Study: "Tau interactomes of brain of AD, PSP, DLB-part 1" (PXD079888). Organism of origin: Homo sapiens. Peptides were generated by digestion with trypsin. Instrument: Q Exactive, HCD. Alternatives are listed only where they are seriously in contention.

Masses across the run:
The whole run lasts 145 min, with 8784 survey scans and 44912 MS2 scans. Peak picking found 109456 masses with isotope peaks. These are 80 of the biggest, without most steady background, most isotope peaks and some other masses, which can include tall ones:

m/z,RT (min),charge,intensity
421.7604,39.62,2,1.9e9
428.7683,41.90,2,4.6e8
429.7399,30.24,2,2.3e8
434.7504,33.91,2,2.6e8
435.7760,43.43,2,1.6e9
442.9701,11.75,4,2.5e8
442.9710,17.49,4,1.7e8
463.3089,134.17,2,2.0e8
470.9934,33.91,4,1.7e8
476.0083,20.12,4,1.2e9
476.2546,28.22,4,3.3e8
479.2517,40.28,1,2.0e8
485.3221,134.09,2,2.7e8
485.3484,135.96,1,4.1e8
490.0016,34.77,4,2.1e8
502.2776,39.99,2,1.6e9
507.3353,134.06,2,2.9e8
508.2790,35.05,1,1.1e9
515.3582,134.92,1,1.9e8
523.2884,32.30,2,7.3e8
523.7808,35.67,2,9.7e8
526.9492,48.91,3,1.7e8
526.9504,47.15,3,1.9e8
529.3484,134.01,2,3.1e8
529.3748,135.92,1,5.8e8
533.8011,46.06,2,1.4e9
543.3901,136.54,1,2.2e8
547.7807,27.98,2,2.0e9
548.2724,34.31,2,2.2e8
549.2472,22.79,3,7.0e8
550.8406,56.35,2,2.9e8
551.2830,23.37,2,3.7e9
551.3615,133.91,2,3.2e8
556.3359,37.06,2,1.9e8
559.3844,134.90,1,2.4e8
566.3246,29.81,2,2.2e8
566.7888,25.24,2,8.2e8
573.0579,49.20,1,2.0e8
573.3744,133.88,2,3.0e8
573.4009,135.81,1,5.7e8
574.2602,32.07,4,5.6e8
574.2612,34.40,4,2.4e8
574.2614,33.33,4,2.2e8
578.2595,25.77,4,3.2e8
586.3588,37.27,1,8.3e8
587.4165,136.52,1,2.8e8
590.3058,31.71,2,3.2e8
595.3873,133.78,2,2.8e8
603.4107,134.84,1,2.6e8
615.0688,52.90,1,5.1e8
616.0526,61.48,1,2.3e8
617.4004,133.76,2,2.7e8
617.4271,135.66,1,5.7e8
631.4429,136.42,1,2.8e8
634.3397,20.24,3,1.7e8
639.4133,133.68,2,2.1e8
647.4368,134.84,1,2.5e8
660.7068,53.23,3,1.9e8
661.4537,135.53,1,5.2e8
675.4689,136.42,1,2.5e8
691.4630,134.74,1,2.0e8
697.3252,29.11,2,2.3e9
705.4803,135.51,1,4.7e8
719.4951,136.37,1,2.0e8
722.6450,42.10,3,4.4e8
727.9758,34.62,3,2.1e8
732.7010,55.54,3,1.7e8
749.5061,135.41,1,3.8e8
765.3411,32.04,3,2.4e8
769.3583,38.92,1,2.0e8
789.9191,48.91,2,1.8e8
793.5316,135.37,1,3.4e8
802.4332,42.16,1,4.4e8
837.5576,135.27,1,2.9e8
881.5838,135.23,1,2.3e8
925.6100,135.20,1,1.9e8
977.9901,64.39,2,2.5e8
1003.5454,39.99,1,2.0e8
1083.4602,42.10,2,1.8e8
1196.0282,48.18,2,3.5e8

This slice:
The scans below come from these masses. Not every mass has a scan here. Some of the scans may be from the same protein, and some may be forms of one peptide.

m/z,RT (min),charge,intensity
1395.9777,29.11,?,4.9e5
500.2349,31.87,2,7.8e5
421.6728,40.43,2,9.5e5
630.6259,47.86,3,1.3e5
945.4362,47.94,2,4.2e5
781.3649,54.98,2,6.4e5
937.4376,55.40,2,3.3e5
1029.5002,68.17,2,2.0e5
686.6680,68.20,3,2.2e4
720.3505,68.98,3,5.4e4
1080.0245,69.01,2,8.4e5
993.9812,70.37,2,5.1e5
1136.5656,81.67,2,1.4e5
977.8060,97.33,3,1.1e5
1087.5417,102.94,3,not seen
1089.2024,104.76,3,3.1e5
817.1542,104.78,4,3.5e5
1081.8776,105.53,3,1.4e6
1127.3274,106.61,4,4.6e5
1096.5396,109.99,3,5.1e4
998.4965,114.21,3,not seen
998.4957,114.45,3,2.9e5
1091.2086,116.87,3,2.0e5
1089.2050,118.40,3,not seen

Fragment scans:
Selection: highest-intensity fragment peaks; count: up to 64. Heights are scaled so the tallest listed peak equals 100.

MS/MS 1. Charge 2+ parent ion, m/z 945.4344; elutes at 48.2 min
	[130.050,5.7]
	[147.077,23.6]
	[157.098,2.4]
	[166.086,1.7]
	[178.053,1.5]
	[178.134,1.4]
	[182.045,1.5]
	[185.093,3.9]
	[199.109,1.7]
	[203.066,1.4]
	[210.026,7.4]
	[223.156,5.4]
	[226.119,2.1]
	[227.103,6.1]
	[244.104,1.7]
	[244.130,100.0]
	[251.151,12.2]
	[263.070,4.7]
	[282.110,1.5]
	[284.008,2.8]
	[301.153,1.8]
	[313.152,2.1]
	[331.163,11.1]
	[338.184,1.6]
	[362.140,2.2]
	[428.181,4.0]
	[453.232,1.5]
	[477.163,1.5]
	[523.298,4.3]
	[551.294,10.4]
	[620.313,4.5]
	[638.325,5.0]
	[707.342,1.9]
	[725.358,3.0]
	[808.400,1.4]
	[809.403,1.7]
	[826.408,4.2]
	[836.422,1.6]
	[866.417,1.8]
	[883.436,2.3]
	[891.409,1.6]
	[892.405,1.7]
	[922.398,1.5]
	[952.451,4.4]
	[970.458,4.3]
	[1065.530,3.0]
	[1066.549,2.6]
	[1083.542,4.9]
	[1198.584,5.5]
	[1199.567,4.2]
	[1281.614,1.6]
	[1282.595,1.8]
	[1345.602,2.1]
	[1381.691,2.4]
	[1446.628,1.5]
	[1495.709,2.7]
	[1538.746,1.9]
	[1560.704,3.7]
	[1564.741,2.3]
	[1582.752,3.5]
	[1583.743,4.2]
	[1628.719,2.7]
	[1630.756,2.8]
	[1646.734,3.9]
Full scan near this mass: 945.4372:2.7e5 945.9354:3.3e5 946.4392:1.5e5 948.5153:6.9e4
Assigned peaks: 147.077: y1+, 244.130: y2+, 331.163: y3+, 251.151: b2+, 338.184: b3+, 551.294: b5+, 638.325: b6+, 725.358: b7+, 826.408: b8+, 883.436: b9+, 970.458: b10+, 1083.542: b11+, 1198.584: b12+, 1345.602: b13+, 1646.734: b16+, 130.050: y1-NH3+, 226.119: y2-H2O+, 227.103: y2-NH3+, 313.152: y3-H2O+, 428.181: y4-H2O+, 620.313: b6-H2O+, 707.342: b7-H2O+, 808.400: b8-H2O+, 866.417: b9-NH3+, 952.451: b10-H2O+, 1065.530: b11-H2O+, 1281.614: b13-CH4SO+, 1495.709: b15-CH4SO+, 1628.719: b16-H2O+, 223.156: a2+, 523.298: a5+, 157.098: SP-CO internal, 185.093: SP internal, 203.066: DS internal, 263.070: DM[Oxidation] internal, 301.153: SNV internal, 362.140: DM[Oxidation]V internal, 477.163: DM[Oxidation]VD internal
Potential peptides:
1) HLSNVSSTGSIDM[Oxidation]VDSPQ, 99%
From: Microtubule-associated protein tau (MAPT, P10636)

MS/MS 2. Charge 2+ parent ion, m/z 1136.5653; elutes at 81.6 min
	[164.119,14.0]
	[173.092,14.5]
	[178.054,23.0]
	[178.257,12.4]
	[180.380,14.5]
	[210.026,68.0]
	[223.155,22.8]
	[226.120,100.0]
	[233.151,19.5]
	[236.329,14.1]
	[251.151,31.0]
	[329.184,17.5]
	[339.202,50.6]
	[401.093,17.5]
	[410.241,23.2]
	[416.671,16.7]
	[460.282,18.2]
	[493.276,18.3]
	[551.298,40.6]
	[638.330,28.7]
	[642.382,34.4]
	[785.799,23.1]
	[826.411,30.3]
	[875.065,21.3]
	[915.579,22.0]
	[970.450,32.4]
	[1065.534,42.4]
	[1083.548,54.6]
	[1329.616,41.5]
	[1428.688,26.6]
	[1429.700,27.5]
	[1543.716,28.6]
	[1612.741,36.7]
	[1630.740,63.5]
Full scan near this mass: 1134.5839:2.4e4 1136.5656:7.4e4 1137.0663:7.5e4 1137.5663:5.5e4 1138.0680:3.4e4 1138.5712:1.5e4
Relative to scan 1, this peptide measures about 382.26 Da heavier. The peaks in common include that scan's b2+, b5+, b6+, b8+ and b11+.
Assigned peaks: 233.151: y2+, 642.382: y6+, 251.151: b2+, 551.298: b5+, 638.330: b6+, 826.411: b8+, 1083.548: b11+, 1329.616: b13+, 1428.688: b14+, 1543.716: b15+, 1630.740: b16+, 1429.700: y14-NH3+, 1065.534: b11-H2O+, 1612.741: b16-H2O+, 223.155: a2+, 173.092: AT internal, 226.120: PQ internal, 339.202: PQL internal, 410.241: PQLA internal
Potential peptides:
1) HLSNVSSTGSIDMVDSPQLATL, 99%
From: Microtubule-associated protein tau (MAPT, P10636)

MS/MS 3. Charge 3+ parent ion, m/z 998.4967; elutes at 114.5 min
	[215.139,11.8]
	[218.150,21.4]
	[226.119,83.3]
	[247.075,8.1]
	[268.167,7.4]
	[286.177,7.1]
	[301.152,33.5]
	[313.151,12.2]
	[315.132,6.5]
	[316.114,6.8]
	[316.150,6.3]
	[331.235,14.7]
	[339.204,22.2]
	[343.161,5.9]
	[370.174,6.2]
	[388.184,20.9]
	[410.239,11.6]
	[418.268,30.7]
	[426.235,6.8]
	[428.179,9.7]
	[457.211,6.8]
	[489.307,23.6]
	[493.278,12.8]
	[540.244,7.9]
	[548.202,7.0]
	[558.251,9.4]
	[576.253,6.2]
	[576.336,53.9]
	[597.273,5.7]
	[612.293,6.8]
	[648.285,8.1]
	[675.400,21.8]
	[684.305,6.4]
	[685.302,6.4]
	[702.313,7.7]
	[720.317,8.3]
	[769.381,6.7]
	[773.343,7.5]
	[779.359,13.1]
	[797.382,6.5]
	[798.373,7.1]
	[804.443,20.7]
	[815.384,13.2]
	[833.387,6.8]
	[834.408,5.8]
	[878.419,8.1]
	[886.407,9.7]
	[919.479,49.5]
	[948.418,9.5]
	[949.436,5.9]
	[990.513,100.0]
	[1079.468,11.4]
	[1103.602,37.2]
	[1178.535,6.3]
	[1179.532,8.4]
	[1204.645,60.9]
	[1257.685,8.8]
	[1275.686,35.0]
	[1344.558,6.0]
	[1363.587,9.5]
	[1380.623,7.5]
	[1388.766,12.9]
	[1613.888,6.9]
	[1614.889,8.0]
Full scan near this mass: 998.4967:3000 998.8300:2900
Assigned peaks: 218.150: y2+, 331.235: y3+, 418.268: y4+, 489.307: y5+, 576.336: y6+, 675.400: y7+, 804.443: y8+, 919.479: y9+, 990.513: y10+, 1103.602: y11+, 1204.645: y12+, 1275.686: y13+, 1388.766: y14+, 1613.888: y16+, 301.152: b3+, 388.184: b4+, 576.253: b6+, 720.317: b8+, 833.387: b9+, 948.418: b10+, 1079.468: b11+, 1178.535: b12+, 1257.685: y13-H2O+, 370.174: b4-H2O+, 457.211: b5-H2O+, 558.251: b6-H2O+, 702.313: b8-H2O+, 815.384: b9-H2O+, 1363.587: b14-NH3+, 215.139: TL internal, 226.119: PQ internal, 247.075: DM internal, 268.167: LAT-H2O internal, 286.177: LAT internal, 313.151: SPQ internal, 316.114: ADE internal, 316.150: SID internal, 339.204: PQL internal, 410.239: PQLA internal, 426.235: SPQL internal, 428.179: DSPQ internal, 1179.532: b12+ iso1, 1614.889: y16+ iso1
Potential peptides:
1) SNVSSTGSIDMVDSPQLATLADEVSASLAK, 99%
From: Microtubule-associated protein tau (MAPT, P10636)

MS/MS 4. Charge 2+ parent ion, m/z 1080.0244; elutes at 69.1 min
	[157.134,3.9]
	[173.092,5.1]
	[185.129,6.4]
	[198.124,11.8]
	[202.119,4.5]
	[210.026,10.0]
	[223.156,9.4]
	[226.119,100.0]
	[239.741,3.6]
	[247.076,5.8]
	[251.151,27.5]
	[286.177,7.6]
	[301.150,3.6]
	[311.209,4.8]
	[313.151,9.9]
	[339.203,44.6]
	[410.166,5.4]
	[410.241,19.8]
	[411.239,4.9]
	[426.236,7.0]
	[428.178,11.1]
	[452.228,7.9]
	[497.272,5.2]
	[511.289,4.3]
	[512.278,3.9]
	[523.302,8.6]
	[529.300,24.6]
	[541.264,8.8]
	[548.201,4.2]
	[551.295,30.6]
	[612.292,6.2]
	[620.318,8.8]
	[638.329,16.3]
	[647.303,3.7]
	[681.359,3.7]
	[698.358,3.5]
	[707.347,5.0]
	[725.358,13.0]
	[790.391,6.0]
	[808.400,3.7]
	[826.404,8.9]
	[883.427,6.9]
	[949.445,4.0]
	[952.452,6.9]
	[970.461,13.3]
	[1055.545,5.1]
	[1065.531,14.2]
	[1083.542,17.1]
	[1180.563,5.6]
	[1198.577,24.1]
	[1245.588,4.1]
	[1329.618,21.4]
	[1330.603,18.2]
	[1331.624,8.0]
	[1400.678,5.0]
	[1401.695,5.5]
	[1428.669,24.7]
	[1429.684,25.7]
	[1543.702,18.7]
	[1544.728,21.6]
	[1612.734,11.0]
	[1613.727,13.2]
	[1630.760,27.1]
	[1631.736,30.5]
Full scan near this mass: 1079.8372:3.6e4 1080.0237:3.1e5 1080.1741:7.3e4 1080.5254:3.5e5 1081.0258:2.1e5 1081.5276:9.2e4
Compared with scan 2, the neutral mass is about 113.08 Da lighter. Shared peaks include that scan's b5+, b6+, b8+, b11+, b13+, b14+, b15+ and b16+. Shifted by that mass: scan 2's y6+ to 529.300 (y5+ here).
Assigned peaks: 529.300: y5+, 251.151: b2+, 452.228: b4+, 551.295: b5+, 638.329: b6+, 725.358: b7+, 826.404: b8+, 883.427: b9+, 970.461: b10+, 1083.542: b11+, 1198.577: b12+, 1329.618: b13+, 1428.669: b14+, 1543.702: b15+, 1630.760: b16+, 173.092: y2-H2O+, 286.177: y3-H2O+, 511.289: y5-H2O+, 512.278: y5-NH3+, 620.318: b6-H2O+, 707.347: b7-H2O+, 808.400: b8-H2O+, 952.452: b10-H2O+, 1065.531: b11-H2O+, 1180.563: b12-H2O+, 1612.734: b16-H2O+, 1613.727: b16-NH3+, 223.156: a2+, 523.302: a5+, 1055.545: a11+, 157.134: LA-CO internal, 185.129: LA internal, 198.124: PQ-CO internal, 226.119: PQ internal, 247.076: DM internal, 301.150: SNV internal, 313.151: SPQ internal, 339.203: PQL internal, 410.241: PQLA internal, 426.236: SPQL internal, 428.178: DSPQ internal, 1429.684: b14+ iso1
Potential peptides:
1) HLSNVSSTGSIDMVDSPQLAT, 99%
From: Microtubule-associated protein tau (MAPT, P10636)

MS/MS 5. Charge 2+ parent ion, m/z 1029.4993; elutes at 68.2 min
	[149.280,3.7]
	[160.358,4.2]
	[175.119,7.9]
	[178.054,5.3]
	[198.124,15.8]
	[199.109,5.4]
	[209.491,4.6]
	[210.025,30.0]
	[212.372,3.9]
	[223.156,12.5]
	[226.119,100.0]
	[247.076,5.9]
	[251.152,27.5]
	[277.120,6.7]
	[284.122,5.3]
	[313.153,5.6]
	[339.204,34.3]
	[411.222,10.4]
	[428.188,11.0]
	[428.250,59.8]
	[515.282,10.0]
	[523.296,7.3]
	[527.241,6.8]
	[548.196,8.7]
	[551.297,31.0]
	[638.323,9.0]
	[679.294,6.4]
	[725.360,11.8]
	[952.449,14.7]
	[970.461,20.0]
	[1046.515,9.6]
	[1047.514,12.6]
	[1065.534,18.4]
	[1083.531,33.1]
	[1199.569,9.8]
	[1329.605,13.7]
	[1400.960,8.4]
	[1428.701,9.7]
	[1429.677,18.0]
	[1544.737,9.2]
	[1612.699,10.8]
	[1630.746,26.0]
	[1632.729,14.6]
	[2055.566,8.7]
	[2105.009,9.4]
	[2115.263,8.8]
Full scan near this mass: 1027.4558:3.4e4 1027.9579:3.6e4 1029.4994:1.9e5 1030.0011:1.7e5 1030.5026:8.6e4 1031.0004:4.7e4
Relative to scan 4, the neutral mass is about 101.05 Da lighter. The peaks in common include that scan's b2+, b5+, b6+, b7+, b10+, b11+, b13+ and b16+. Moved by the same mass: that scan's y5+ to 428.250 (y4+ here).
Assigned peaks: 428.250: y4+, 515.282: y5+, 251.152: b2+, 551.297: b5+, 638.323: b6+, 725.360: b7+, 970.461: b10+, 1083.531: b11+, 1329.605: b13+, 1428.701: b14+, 1630.746: b16+, 411.222: y4-NH3+, 952.449: b10-H2O+, 1065.534: b11-H2O+, 223.156: a2+, 523.296: a5+, 198.124: PQ-CO internal, 226.119: PQ internal, 247.076: DM internal, 313.153: SPQ internal, 339.204: PQL internal
Potential peptides:
1) HLSNVSSTGSIDMVDSPQLA, 99%
From: Microtubule-associated protein tau (MAPT, P10636)

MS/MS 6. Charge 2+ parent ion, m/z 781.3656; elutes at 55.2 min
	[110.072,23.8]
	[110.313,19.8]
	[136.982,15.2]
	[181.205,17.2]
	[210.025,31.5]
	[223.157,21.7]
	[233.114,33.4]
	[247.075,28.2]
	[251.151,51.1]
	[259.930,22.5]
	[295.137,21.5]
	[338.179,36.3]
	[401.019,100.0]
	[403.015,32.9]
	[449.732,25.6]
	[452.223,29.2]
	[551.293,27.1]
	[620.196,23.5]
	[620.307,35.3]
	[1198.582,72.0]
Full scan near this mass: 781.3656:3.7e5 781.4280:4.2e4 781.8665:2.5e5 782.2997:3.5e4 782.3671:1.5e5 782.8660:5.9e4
Relative to scan 4, the neutral mass is about 597.32 Da lighter. Shared peaks include scan 4's b2+, b4+, b5+ and b12+.
Assigned peaks: 233.114: y2+, 251.151: b2+, 338.179: b3+, 452.223: b4+, 551.293: b5+, 1198.582: b12+, 620.307: b6-H2O+, 223.157: a2+, 247.075: DM internal, 110.072: imm(H)
Potential peptides:
1) HLSNVSSTGSIDMVD, 90%
From: Microtubule-associated protein tau (MAPT, P10636)

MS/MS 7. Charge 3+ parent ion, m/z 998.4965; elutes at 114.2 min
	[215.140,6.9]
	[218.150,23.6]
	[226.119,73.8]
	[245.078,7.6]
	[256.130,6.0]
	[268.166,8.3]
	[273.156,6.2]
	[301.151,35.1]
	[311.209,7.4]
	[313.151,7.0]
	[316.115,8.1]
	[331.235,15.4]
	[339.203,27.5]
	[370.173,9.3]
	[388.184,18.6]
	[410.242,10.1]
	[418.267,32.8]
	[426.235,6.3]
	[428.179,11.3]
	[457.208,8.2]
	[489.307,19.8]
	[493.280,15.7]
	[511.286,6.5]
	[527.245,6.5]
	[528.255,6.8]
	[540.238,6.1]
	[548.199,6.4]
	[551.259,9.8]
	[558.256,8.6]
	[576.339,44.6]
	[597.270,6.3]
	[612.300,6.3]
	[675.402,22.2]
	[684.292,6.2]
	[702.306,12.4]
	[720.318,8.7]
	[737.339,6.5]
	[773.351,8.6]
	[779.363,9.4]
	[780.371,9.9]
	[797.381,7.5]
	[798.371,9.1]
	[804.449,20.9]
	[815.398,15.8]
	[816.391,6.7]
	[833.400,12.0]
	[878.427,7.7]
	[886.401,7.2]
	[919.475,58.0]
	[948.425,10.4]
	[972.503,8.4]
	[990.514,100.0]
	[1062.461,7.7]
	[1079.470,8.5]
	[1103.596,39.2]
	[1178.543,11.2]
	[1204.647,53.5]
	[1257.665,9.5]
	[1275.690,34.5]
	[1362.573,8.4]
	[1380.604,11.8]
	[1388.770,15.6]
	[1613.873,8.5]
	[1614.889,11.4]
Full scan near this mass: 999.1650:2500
Same precursor as scan 3 and at about the same time. Shared peaks include that scan's y8+, y9+, y10+, y11+, y12+, y13+, y14+ and y16+.
Assigned peaks: 218.150: y2+, 331.235: y3+, 418.267: y4+, 489.307: y5+, 576.339: y6+, 675.402: y7+, 804.449: y8+, 919.475: y9+, 990.514: y10+, 1103.596: y11+, 1204.647: y12+, 1275.690: y13+, 1388.770: y14+, 1613.873: y16+, 301.151: b3+, 388.184: b4+, 720.318: b8+, 833.400: b9+, 948.425: b10+, 1079.470: b11+, 1178.543: b12+, 1380.604: b14+, 972.503: y10-H2O+, 1257.665: y13-H2O+, 370.173: b4-H2O+, 457.208: b5-H2O+, 558.256: b6-H2O+, 702.306: b8-H2O+, 815.398: b9-H2O+, 1362.573: b14-H2O+, 273.156: a3+, 215.140: TL internal, 226.119: PQ internal, 245.078: DE internal, 313.151: SPQ internal, 316.115: ADE internal, 339.203: PQL internal, 410.242: PQLA internal, 426.235: SPQL internal, 428.179: DSPQ internal, 511.286: PQLAT internal, 1614.889: y16+ iso1
Potential peptides:
1) SNVSSTGSIDMVDSPQLATLADEVSASLAK, 99%
From: Microtubule-associated protein tau (MAPT, P10636)

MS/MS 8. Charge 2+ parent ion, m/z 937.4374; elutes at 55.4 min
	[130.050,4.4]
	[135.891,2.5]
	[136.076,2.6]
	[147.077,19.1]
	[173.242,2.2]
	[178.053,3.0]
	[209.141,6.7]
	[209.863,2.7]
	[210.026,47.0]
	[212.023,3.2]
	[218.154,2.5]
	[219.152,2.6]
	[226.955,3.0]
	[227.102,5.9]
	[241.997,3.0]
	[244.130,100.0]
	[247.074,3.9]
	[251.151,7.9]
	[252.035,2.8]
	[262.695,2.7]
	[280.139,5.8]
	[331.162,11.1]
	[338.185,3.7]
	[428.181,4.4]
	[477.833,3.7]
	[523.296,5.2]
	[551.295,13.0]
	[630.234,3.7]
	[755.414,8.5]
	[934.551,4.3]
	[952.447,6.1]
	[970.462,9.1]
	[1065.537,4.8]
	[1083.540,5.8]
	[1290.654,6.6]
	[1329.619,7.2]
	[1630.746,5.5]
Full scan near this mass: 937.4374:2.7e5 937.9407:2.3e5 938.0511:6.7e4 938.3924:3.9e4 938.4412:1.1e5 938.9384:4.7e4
Compared with scan 1, the neutral mass is about 15.99 Da lighter. Shared peaks include scan 1's b2+, b3+, b5+, b10+, b11+, y1+, y2+ and y3+. Moved by the same mass: that scan's b13+ to 1329.619, b16+ to 1630.746.
Assigned peaks: 147.077: y1+, 244.130: y2+, 331.162: y3+, 251.151: b2+, 338.185: b3+, 551.295: b5+, 970.462: b10+, 1083.540: b11+, 1329.619: b13+, 1630.746: b16+, 130.050: y1-NH3+, 227.102: y2-NH3+, 428.181: y4-H2O+, 952.447: b10-H2O+, 1065.537: b11-H2O+, 247.074: DM internal
Potential peptides:
1) HLSNVSSTGSIDMVDSPQ, 99%
From: Microtubule-associated protein tau (MAPT, P10636)

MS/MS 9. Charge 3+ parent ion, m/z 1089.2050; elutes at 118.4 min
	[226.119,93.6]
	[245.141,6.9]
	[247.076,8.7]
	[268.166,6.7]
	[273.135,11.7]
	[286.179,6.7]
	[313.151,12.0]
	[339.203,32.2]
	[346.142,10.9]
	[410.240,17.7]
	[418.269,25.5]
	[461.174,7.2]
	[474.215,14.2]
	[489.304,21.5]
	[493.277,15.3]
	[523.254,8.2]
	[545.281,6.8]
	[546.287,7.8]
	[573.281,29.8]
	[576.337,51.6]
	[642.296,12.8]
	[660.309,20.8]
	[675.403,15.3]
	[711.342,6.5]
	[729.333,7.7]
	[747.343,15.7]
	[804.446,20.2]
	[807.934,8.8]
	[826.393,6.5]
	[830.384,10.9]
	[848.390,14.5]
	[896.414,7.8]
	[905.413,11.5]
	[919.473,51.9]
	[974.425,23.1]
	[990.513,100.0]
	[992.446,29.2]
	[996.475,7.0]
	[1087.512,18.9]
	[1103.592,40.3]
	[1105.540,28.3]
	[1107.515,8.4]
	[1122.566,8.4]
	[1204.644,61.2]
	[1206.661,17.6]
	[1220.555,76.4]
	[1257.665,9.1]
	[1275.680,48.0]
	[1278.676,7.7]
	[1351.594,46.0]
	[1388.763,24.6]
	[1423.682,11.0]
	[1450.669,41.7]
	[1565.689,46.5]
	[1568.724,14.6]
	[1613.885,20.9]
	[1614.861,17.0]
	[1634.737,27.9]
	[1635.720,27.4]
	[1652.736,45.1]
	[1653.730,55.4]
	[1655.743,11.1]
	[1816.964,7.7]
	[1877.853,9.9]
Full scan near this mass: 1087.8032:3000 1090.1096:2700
Assigned peaks: none
Potential peptides: not identified

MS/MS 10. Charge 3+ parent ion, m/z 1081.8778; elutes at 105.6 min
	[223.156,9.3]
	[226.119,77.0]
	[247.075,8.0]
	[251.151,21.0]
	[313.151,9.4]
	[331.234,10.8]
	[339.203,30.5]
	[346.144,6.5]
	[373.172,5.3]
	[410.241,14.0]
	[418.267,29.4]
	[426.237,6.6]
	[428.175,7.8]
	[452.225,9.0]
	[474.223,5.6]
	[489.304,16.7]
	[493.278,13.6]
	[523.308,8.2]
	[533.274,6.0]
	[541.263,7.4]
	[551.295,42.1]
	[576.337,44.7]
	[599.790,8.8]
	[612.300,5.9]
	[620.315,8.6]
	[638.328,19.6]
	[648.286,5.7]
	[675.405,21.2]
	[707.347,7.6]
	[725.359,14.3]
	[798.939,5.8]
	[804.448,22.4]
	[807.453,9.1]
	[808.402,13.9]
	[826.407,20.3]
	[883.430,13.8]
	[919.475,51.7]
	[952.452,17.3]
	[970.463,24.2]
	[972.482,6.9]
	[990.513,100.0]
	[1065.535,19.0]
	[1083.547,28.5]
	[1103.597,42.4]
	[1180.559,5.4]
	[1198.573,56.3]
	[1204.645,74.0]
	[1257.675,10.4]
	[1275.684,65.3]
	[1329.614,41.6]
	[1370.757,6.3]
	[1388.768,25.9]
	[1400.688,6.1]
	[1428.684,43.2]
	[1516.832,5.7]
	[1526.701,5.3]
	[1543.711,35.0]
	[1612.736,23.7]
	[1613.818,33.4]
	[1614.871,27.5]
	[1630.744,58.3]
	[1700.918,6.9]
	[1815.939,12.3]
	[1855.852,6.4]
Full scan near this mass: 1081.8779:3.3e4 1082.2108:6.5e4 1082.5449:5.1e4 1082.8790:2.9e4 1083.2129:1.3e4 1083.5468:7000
Compared with scan 3, this peptide measures about 250.14 Da heavier. Recurring here: scan 3's y7+, y8+, y9+, y10+, y11+, y12+, y13+ and y14+. Shifted by that mass: scan 3's b3+ to 551.295 (b5+ here), b4+ to 638.328 (b6+ here), b6+ to 826.407 (b8+ here), b8+ to 970.463 (b10+ here), b9+ to 1083.547 (b11+ here).
Assigned peaks: 331.234: y3+, 418.267: y4+, 489.304: y5+, 576.337: y6+, 675.405: y7+, 804.448: y8+, 919.475: y9+, 990.513: y10+, 1103.597: y11+, 1204.645: y12+, 1275.684: y13+, 1388.768: y14+, 1516.832: y15+, 1700.918: y17+, 1815.939: y18+, 251.151: b2+, 452.225: b4+, 551.295: b5+, 638.328: b6+, 725.359: b7+, 826.407: b8+, 883.430: b9+, 970.463: b10+, 1083.547: b11+, 1198.573: b12+, 599.790: b12++, 1329.614: b13+, 1428.684: b14+, 1543.711: b15+, 1630.744: b16+, 1855.852: b18+, 1257.675: y13-H2O+, 1370.757: y14-H2O+, 620.315: b6-H2O+, 707.347: b7-H2O+, 808.402: b8-H2O+, 952.452: b10-H2O+, 1065.535: b11-H2O+, 1180.559: b12-H2O+, 1612.736: b16-H2O+, 223.156: a2+, 1400.688: a14+, 226.119: PQ internal, 247.075: DM internal, 313.151: SPQ internal, 339.203: PQL internal, 346.144: DMV internal, 373.172: GSID internal, 410.241: PQLA internal, 426.237: SPQL internal
Potential peptides:
1) HLSNVSSTGSIDMVDSPQLATLADEVSASLAK, 99%
From: Microtubule-associated protein tau (MAPT, P10636)

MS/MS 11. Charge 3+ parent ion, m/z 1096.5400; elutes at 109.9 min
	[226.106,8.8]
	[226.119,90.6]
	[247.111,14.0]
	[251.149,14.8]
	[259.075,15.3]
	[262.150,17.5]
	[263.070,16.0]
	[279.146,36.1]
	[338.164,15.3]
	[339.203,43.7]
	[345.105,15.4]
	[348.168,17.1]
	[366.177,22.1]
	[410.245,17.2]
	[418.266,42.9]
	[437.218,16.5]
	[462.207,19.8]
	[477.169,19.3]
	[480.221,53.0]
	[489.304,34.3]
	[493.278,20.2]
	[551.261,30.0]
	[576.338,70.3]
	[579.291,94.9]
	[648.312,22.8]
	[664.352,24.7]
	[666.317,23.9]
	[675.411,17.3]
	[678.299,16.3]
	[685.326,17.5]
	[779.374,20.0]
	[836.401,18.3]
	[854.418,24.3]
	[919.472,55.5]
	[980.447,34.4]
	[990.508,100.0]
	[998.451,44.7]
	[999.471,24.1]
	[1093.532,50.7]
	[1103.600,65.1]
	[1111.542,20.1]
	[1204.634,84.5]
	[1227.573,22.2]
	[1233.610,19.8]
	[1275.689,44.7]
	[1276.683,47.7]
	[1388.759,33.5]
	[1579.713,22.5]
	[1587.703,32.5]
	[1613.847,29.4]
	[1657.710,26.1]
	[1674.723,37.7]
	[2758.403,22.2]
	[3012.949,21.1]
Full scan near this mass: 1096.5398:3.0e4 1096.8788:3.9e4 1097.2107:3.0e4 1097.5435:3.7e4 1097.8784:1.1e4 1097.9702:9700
Assigned peaks: 418.266: y4+, 489.304: y5+, 576.338: y6+, 675.411: y7+, 919.472: y9+, 990.508: y10+, 1103.600: y11+, 1204.634: y12+, 1275.689: y13+, 1388.759: y14+, 1613.847: y16+, 279.146: b2+, 366.177: b3+, 480.221: b4+, 579.291: b5+, 666.317: b6+, 998.451: b10+, 1111.542: b11+, 1587.703: b15+, 1674.723: b16+, 348.168: b3-H2O+, 462.207: b4-H2O+, 648.312: b6-H2O+, 836.401: b8-H2O+, 980.447: b10-H2O+, 1093.532: b11-H2O+, 678.299: b13-H2O++, 1657.710: b16-NH3+, 251.149: a2+, 226.119: PQ internal, 247.111: M[Oxidation]V internal, 263.070: DM[Oxidation] internal, 339.203: PQL internal, 477.169: DM[Oxidation]VD internal, 1276.683: y13+ iso1
Potential peptides:
1) [Formyl]-HLSNVSSTGSIDM[Oxidation]VDSPQLATLADEVSASLAK, 45%
2) HLS[Formyl]NVSSTGSIDM[Oxidation]VDSPQLATLADEVSASLAK, 35%
Same sequence; the site is what is uncertain.
From: Microtubule-associated protein tau (MAPT, P10636), if the peptide is right

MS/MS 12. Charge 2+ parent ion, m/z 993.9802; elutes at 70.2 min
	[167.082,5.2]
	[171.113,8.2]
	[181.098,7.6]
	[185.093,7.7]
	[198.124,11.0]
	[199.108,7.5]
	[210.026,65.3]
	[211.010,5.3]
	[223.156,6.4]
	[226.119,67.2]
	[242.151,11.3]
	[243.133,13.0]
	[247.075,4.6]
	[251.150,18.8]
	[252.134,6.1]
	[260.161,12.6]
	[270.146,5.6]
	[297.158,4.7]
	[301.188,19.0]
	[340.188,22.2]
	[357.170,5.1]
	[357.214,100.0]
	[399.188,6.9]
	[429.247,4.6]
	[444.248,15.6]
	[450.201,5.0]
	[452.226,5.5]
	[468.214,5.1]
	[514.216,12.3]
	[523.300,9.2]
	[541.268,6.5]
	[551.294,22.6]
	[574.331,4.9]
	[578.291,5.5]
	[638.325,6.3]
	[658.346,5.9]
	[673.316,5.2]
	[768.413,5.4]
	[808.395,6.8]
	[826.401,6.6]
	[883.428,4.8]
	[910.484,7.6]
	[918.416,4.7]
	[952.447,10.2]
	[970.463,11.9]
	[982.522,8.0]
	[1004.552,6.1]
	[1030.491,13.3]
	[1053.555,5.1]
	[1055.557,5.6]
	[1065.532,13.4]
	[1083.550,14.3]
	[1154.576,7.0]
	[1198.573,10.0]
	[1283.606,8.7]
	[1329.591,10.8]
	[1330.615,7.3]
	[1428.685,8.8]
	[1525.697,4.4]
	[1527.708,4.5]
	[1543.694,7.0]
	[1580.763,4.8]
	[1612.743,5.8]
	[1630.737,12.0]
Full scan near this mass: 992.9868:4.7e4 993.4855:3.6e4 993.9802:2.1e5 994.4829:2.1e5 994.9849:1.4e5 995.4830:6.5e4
Against scan 5, this peptide measures about 71.04 Da lighter. Recurring here: scan 5's b2+, b5+, b6+, b10+, b11+, b14+ and b16+. Moved by the same mass: that scan's y4+ to 357.214 (y3+ here), y5+ to 444.248 (y4+ here).
Assigned peaks: 260.161: y2+, 357.214: y3+, 444.248: y4+, 658.346: y6+, 251.150: b2+, 452.226: b4+, 551.294: b5+, 638.325: b6+, 826.401: b8+, 883.428: b9+, 970.463: b10+, 1083.550: b11+, 1198.573: b12+, 1428.685: b14+, 1543.694: b15+, 1630.737: b16+, 242.151: y2-H2O+, 243.133: y2-NH3+, 340.188: y3-NH3+, 541.268: y5-H2O+, 808.395: b8-H2O+, 952.447: b10-H2O+, 1065.532: b11-H2O+, 1525.697: b15-H2O+, 1612.743: b16-H2O+, 223.156: a2+, 523.300: a5+, 1055.557: a11+, 167.082: SP-H2O internal, 185.093: SP internal, 198.124: PQ-CO internal, 226.119: PQ internal, 247.075: DM internal, 399.188: VDSP internal
Potential peptides:
1) HLSNVSSTGSIDMVDSPQL, 99%
From: Microtubule-associated protein tau (MAPT, P10636)

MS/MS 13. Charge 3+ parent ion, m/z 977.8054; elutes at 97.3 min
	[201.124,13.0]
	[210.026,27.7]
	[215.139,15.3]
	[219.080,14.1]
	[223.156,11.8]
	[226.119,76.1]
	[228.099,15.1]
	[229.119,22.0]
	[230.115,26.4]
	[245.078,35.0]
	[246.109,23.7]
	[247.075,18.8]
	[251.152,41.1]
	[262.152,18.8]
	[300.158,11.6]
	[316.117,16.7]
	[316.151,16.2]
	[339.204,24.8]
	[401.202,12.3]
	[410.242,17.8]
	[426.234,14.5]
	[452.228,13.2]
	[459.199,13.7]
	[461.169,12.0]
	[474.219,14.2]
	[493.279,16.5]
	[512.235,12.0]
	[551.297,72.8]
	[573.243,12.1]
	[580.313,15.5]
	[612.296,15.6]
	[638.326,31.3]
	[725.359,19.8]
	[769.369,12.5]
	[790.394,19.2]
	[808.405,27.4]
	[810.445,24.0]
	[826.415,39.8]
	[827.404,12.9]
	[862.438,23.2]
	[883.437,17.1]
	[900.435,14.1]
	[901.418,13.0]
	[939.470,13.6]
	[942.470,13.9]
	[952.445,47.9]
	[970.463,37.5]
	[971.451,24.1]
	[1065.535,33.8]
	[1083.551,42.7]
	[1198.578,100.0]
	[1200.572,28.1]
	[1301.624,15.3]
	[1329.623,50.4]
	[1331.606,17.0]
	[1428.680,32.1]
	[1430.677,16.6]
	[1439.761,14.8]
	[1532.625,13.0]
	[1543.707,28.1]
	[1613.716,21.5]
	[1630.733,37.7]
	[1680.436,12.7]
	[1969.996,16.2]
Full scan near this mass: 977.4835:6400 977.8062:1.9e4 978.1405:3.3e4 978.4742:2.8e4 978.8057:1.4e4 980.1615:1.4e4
Compared with scan 10, this peptide measures about 312.22 Da lighter. Shared peaks include scan 10's b9+, b10+, b11+, b12+, b13+, b14+, b15+ and b16+.
Assigned peaks: 251.152: b2+, 452.228: b4+, 551.297: b5+, 638.326: b6+, 725.359: b7+, 826.415: b8+, 883.437: b9+, 970.463: b10+, 1083.551: b11+, 1198.578: b12+, 1329.623: b13+, 1428.680: b14+, 1543.707: b15+, 1630.733: b16+, 246.109: y3-H2O+, 474.219: y5-H2O+, 808.405: b8-H2O+, 952.445: b10-H2O+, 1065.535: b11-H2O+, 1613.716: b16-NH3+, 223.156: a2+, 942.470: a10+, 1301.624: a13+, 201.124: LS internal, 215.139: TL internal, 219.080: DM-CO internal, 226.119: PQ internal, 229.119: ID internal, 245.078: DE internal, 247.075: DM internal, 300.158: LAD internal, 316.117: ADE internal, 316.151: SID internal, 339.204: PQL internal, 401.202: TLAD internal, 410.242: PQLA internal, 426.234: SPQL internal, 461.169: DMVD internal
Potential peptides:
1) HLSNVSSTGSIDMVDSPQLATLADEVSAS, 99%
From: Microtubule-associated protein tau (MAPT, P10636)

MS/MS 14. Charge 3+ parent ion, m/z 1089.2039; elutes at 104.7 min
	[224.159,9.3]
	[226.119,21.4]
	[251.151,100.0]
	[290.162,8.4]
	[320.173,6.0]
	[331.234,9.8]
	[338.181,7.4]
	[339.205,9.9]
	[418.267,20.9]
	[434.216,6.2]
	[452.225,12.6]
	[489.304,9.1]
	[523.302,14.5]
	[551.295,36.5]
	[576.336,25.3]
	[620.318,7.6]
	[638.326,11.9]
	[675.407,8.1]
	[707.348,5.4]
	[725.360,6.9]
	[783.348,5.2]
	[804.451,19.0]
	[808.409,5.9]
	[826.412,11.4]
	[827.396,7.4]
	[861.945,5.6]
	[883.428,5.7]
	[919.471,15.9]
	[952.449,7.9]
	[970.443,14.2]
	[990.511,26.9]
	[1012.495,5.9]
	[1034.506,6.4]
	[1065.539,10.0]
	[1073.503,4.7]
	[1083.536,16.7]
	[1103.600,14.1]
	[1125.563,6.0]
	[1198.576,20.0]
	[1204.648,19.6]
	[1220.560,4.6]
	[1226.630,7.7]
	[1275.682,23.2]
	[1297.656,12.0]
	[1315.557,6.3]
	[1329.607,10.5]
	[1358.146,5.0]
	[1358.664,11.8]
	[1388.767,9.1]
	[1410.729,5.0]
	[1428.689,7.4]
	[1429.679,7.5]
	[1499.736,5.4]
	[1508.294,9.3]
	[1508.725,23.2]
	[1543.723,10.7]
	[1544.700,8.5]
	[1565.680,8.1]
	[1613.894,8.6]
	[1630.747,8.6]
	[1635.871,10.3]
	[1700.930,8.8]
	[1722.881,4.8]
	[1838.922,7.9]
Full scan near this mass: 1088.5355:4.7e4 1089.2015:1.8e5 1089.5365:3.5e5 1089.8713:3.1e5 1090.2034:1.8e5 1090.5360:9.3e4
Against scan 10, this peptide measures about 21.98 Da heavier. Shared peaks include that scan's y8+, y9+, y10+, y11+, y12+, y13+, y14+ and y17+. Shifted by that mass: that scan's b15+ to 1565.680.
Assigned peaks: 331.234: y3+, 418.267: y4+, 489.304: y5+, 576.336: y6+, 675.407: y7+, 804.451: y8+, 919.471: y9+, 990.511: y10+, 1103.600: y11+, 1204.648: y12+, 1275.682: y13+, 1388.767: y14+, 1613.894: y16+, 1700.930: y17+, 1034.506: y20++, 1358.146: y27++, 251.151: b2+, 338.181: b3+, 452.225: b4+, 551.295: b5+, 638.326: b6+, 725.360: b7+, 826.412: b8+, 883.428: b9+, 970.443: b10+, 1083.536: b11+, 1198.576: b12+, 1329.607: b13+, 1428.689: b14+, 1565.680: b15+, 783.348: b15++, 1499.736: y30-NH3++, 320.173: b3-H2O+, 434.216: b4-H2O+, 620.318: b6-H2O+, 707.348: b7-H2O+, 808.409: b8-H2O+, 952.449: b10-H2O+, 1065.539: b11-H2O+, 1073.503: b21-NH3++, 523.302: a5+, 226.119: PQ internal, 339.205: PQL internal
Potential peptides:
1) HLSNVSSTGSIDMVDSPQLATLADEVSASLAK with a sodium ion in place of a proton (+21.982 Da) (unlocalised), 90%
From: Microtubule-associated protein tau (MAPT, P10636)

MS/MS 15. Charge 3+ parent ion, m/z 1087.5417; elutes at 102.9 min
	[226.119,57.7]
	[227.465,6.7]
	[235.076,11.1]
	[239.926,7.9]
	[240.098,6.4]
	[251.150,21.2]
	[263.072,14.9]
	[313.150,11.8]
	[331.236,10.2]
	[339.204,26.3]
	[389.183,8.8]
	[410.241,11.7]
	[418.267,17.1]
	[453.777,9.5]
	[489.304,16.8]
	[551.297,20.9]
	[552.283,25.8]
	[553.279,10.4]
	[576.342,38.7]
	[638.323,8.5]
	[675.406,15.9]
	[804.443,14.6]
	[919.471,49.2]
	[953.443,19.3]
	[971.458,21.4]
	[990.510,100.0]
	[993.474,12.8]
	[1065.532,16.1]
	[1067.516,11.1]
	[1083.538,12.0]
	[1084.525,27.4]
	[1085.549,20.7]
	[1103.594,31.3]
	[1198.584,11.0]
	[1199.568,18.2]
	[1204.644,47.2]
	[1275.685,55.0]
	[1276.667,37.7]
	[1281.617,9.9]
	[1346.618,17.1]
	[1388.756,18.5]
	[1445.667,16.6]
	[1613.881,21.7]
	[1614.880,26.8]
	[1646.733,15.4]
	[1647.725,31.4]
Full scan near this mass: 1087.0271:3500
Assigned peaks: 331.236: y3+, 418.267: y4+, 489.304: y5+, 576.342: y6+, 675.406: y7+, 804.443: y8+, 919.471: y9+, 990.510: y10+, 1103.594: y11+, 1204.644: y12+, 1275.685: y13+, 1388.756: y14+, 1613.881: y16+, 251.150: b2+, 552.283: b5+, 971.458: b10+, 1084.525: b11+, 1199.568: b12+, 1445.667: b14+, 1647.725: b16+, 993.474: b19++, 953.443: b10-H2O+, 1067.516: b11-NH3+, 226.119: PQ internal, 235.076: DM[Oxidation]-CO internal, 263.072: DM[Oxidation] internal, 313.150: SPQ internal, 339.204: PQL internal, 410.241: PQLA internal, 1614.880: y16+ iso1
Potential peptides:
1) HLSN[Deamidated]VSSTGSIDM[Oxidation]VDSPQLATLADEVSASLAK, 45%
2) HLSNVSSTGSIDM[Oxidation]VDSPQLATLADEVSASLAK via the M+1 peak, 10%
Either deamidation, or the instrument picked a heavier isotope.
From: Microtubule-associated protein tau (MAPT, P10636), if the peptide is right

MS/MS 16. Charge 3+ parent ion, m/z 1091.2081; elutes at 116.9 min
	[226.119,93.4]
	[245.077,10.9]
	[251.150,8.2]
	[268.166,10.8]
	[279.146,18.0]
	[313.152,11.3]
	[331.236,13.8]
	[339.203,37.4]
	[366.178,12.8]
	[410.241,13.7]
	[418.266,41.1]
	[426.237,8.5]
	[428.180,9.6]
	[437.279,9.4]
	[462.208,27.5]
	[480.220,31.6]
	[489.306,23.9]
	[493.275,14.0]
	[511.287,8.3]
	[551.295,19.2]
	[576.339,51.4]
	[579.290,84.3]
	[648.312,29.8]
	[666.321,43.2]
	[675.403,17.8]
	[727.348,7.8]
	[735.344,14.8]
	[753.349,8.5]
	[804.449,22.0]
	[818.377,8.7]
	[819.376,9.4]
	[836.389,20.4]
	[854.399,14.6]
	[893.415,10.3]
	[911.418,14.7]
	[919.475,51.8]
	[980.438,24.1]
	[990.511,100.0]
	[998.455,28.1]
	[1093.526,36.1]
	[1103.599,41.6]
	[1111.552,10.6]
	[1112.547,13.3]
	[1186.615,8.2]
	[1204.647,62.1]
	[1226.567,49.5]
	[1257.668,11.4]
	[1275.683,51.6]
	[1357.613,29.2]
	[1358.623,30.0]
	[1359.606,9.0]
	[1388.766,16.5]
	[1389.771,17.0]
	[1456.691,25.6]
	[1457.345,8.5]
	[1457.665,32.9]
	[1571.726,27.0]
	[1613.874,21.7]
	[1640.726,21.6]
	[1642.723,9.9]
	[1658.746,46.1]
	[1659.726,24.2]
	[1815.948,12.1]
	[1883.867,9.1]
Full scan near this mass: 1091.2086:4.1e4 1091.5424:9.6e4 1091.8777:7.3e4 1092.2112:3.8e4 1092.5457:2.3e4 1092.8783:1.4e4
Against scan 10, this peptide measures about 27.99 Da heavier. The peaks in common include scan 10's y8+, y9+, y10+, y11+, y12+, y13+, y14+ and y18+. Moved by the same mass: that scan's b4+ to 480.220, b5+ to 579.290, b6+ to 666.321, b7+ to 753.349, b8+ to 854.399.
Assigned peaks: 331.236: y3+, 418.266: y4+, 489.306: y5+, 576.339: y6+, 675.403: y7+, 804.449: y8+, 919.475: y9+, 990.511: y10+, 1103.599: y11+, 1204.647: y12+, 1275.683: y13+, 1388.766: y14+, 1613.874: y16+, 1815.948: y18+, 251.150: b2+, 366.178: b3+, 480.220: b4+, 579.290: b5+, 666.321: b6+, 753.349: b7+, 854.399: b8+, 911.418: b9+, 998.455: b10+, 1111.552: b11+, 1226.567: b12+, 1357.613: b13+, 1456.691: b14+, 1571.726: b15+, 1658.746: b16+, 1883.867: b18+, 1186.615: y12-H2O+, 1257.668: y13-H2O+, 462.208: b4-H2O+, 648.312: b6-H2O+, 735.344: b7-H2O+, 836.389: b8-H2O+, 893.415: b9-H2O+, 980.438: b10-H2O+, 1093.526: b11-H2O+, 1640.726: b16-H2O+, 551.295: a5+, 226.119: PQ internal, 245.077: DE internal, 313.152: SPQ internal, 339.203: PQL internal, 410.241: PQLA internal, 426.237: SPQL internal, 428.180: DSPQ internal, 511.287: PQLAT internal, 1112.547: b11+ iso1, 1358.623: b13+ iso1, 1389.771: y14+ iso1
Potential peptides:
1) HLS[Formyl]NVSSTGSIDMVDSPQLATLADEVSASLAK, 50%
2) [Formyl]-HLSNVSSTGSIDMVDSPQLATLADEVSASLAK, 25%
Same sequence; the site is what is uncertain.
From: Microtubule-associated protein tau (MAPT, P10636), if the peptide is right

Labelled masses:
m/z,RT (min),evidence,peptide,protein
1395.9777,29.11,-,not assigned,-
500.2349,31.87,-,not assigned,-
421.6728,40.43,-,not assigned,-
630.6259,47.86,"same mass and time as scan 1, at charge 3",HLSNVSSTGSIDM[Oxidation]VDSPQ,MAPT
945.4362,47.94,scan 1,HLSNVSSTGSIDM[Oxidation]VDSPQ,MAPT
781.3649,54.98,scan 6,HLSNVSSTGSIDMVD,MAPT
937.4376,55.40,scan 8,HLSNVSSTGSIDMVDSPQ,MAPT
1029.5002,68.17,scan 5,HLSNVSSTGSIDMVDSPQLA,MAPT
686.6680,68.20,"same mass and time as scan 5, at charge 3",HLSNVSSTGSIDMVDSPQLA,MAPT
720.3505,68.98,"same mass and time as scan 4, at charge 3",HLSNVSSTGSIDMVDSPQLAT,MAPT
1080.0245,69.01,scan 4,HLSNVSSTGSIDMVDSPQLAT,MAPT
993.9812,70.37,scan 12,HLSNVSSTGSIDMVDSPQL,MAPT
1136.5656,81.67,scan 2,HLSNVSSTGSIDMVDSPQLATL,MAPT
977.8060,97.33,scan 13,HLSNVSSTGSIDMVDSPQLATLADEVSAS,MAPT
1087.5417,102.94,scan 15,HLSN[Deamidated]VSSTGSIDM[Oxidation]VDSPQLATLADEVSASLAK (only a guess),"MAPT, if the peptide is right"
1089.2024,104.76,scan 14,HLSNVSSTGSIDMVDSPQLATLADEVSASLAK with a sodium ion in place of a proton (+21.982 Da) (unlocalised),MAPT
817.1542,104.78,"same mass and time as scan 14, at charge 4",HLSNVSSTGSIDMVDSPQLATLADEVSASLAK + a sodium ion in place of a proton (+21.982 Da) (site open),MAPT
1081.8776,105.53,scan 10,HLSNVSSTGSIDMVDSPQLATLADEVSASLAK,MAPT
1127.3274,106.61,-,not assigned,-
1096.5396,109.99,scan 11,[Formyl]-HLSNVSSTGSIDM[Oxidation]VDSPQLATLADEVSASLAK (only a guess),"MAPT, if the peptide is right"
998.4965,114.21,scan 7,SNVSSTGSIDMVDSPQLATLADEVSASLAK,MAPT
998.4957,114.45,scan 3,SNVSSTGSIDMVDSPQLATLADEVSASLAK,MAPT
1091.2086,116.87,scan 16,HLS[Formyl]NVSSTGSIDMVDSPQLATLADEVSASLAK (uncertain),"MAPT, if the peptide is right"
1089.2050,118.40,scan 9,not assigned,-

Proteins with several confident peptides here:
- Scans 1, 2, 3, 4, 5, 6, 7, 8, 10, 12, 13 and 14: 9 peptides of Microtubule-associated protein tau (MAPT, P10636). These scans cover residues 724-755 of its 758 residues. Scans 11, 15 and 16 may belong here too.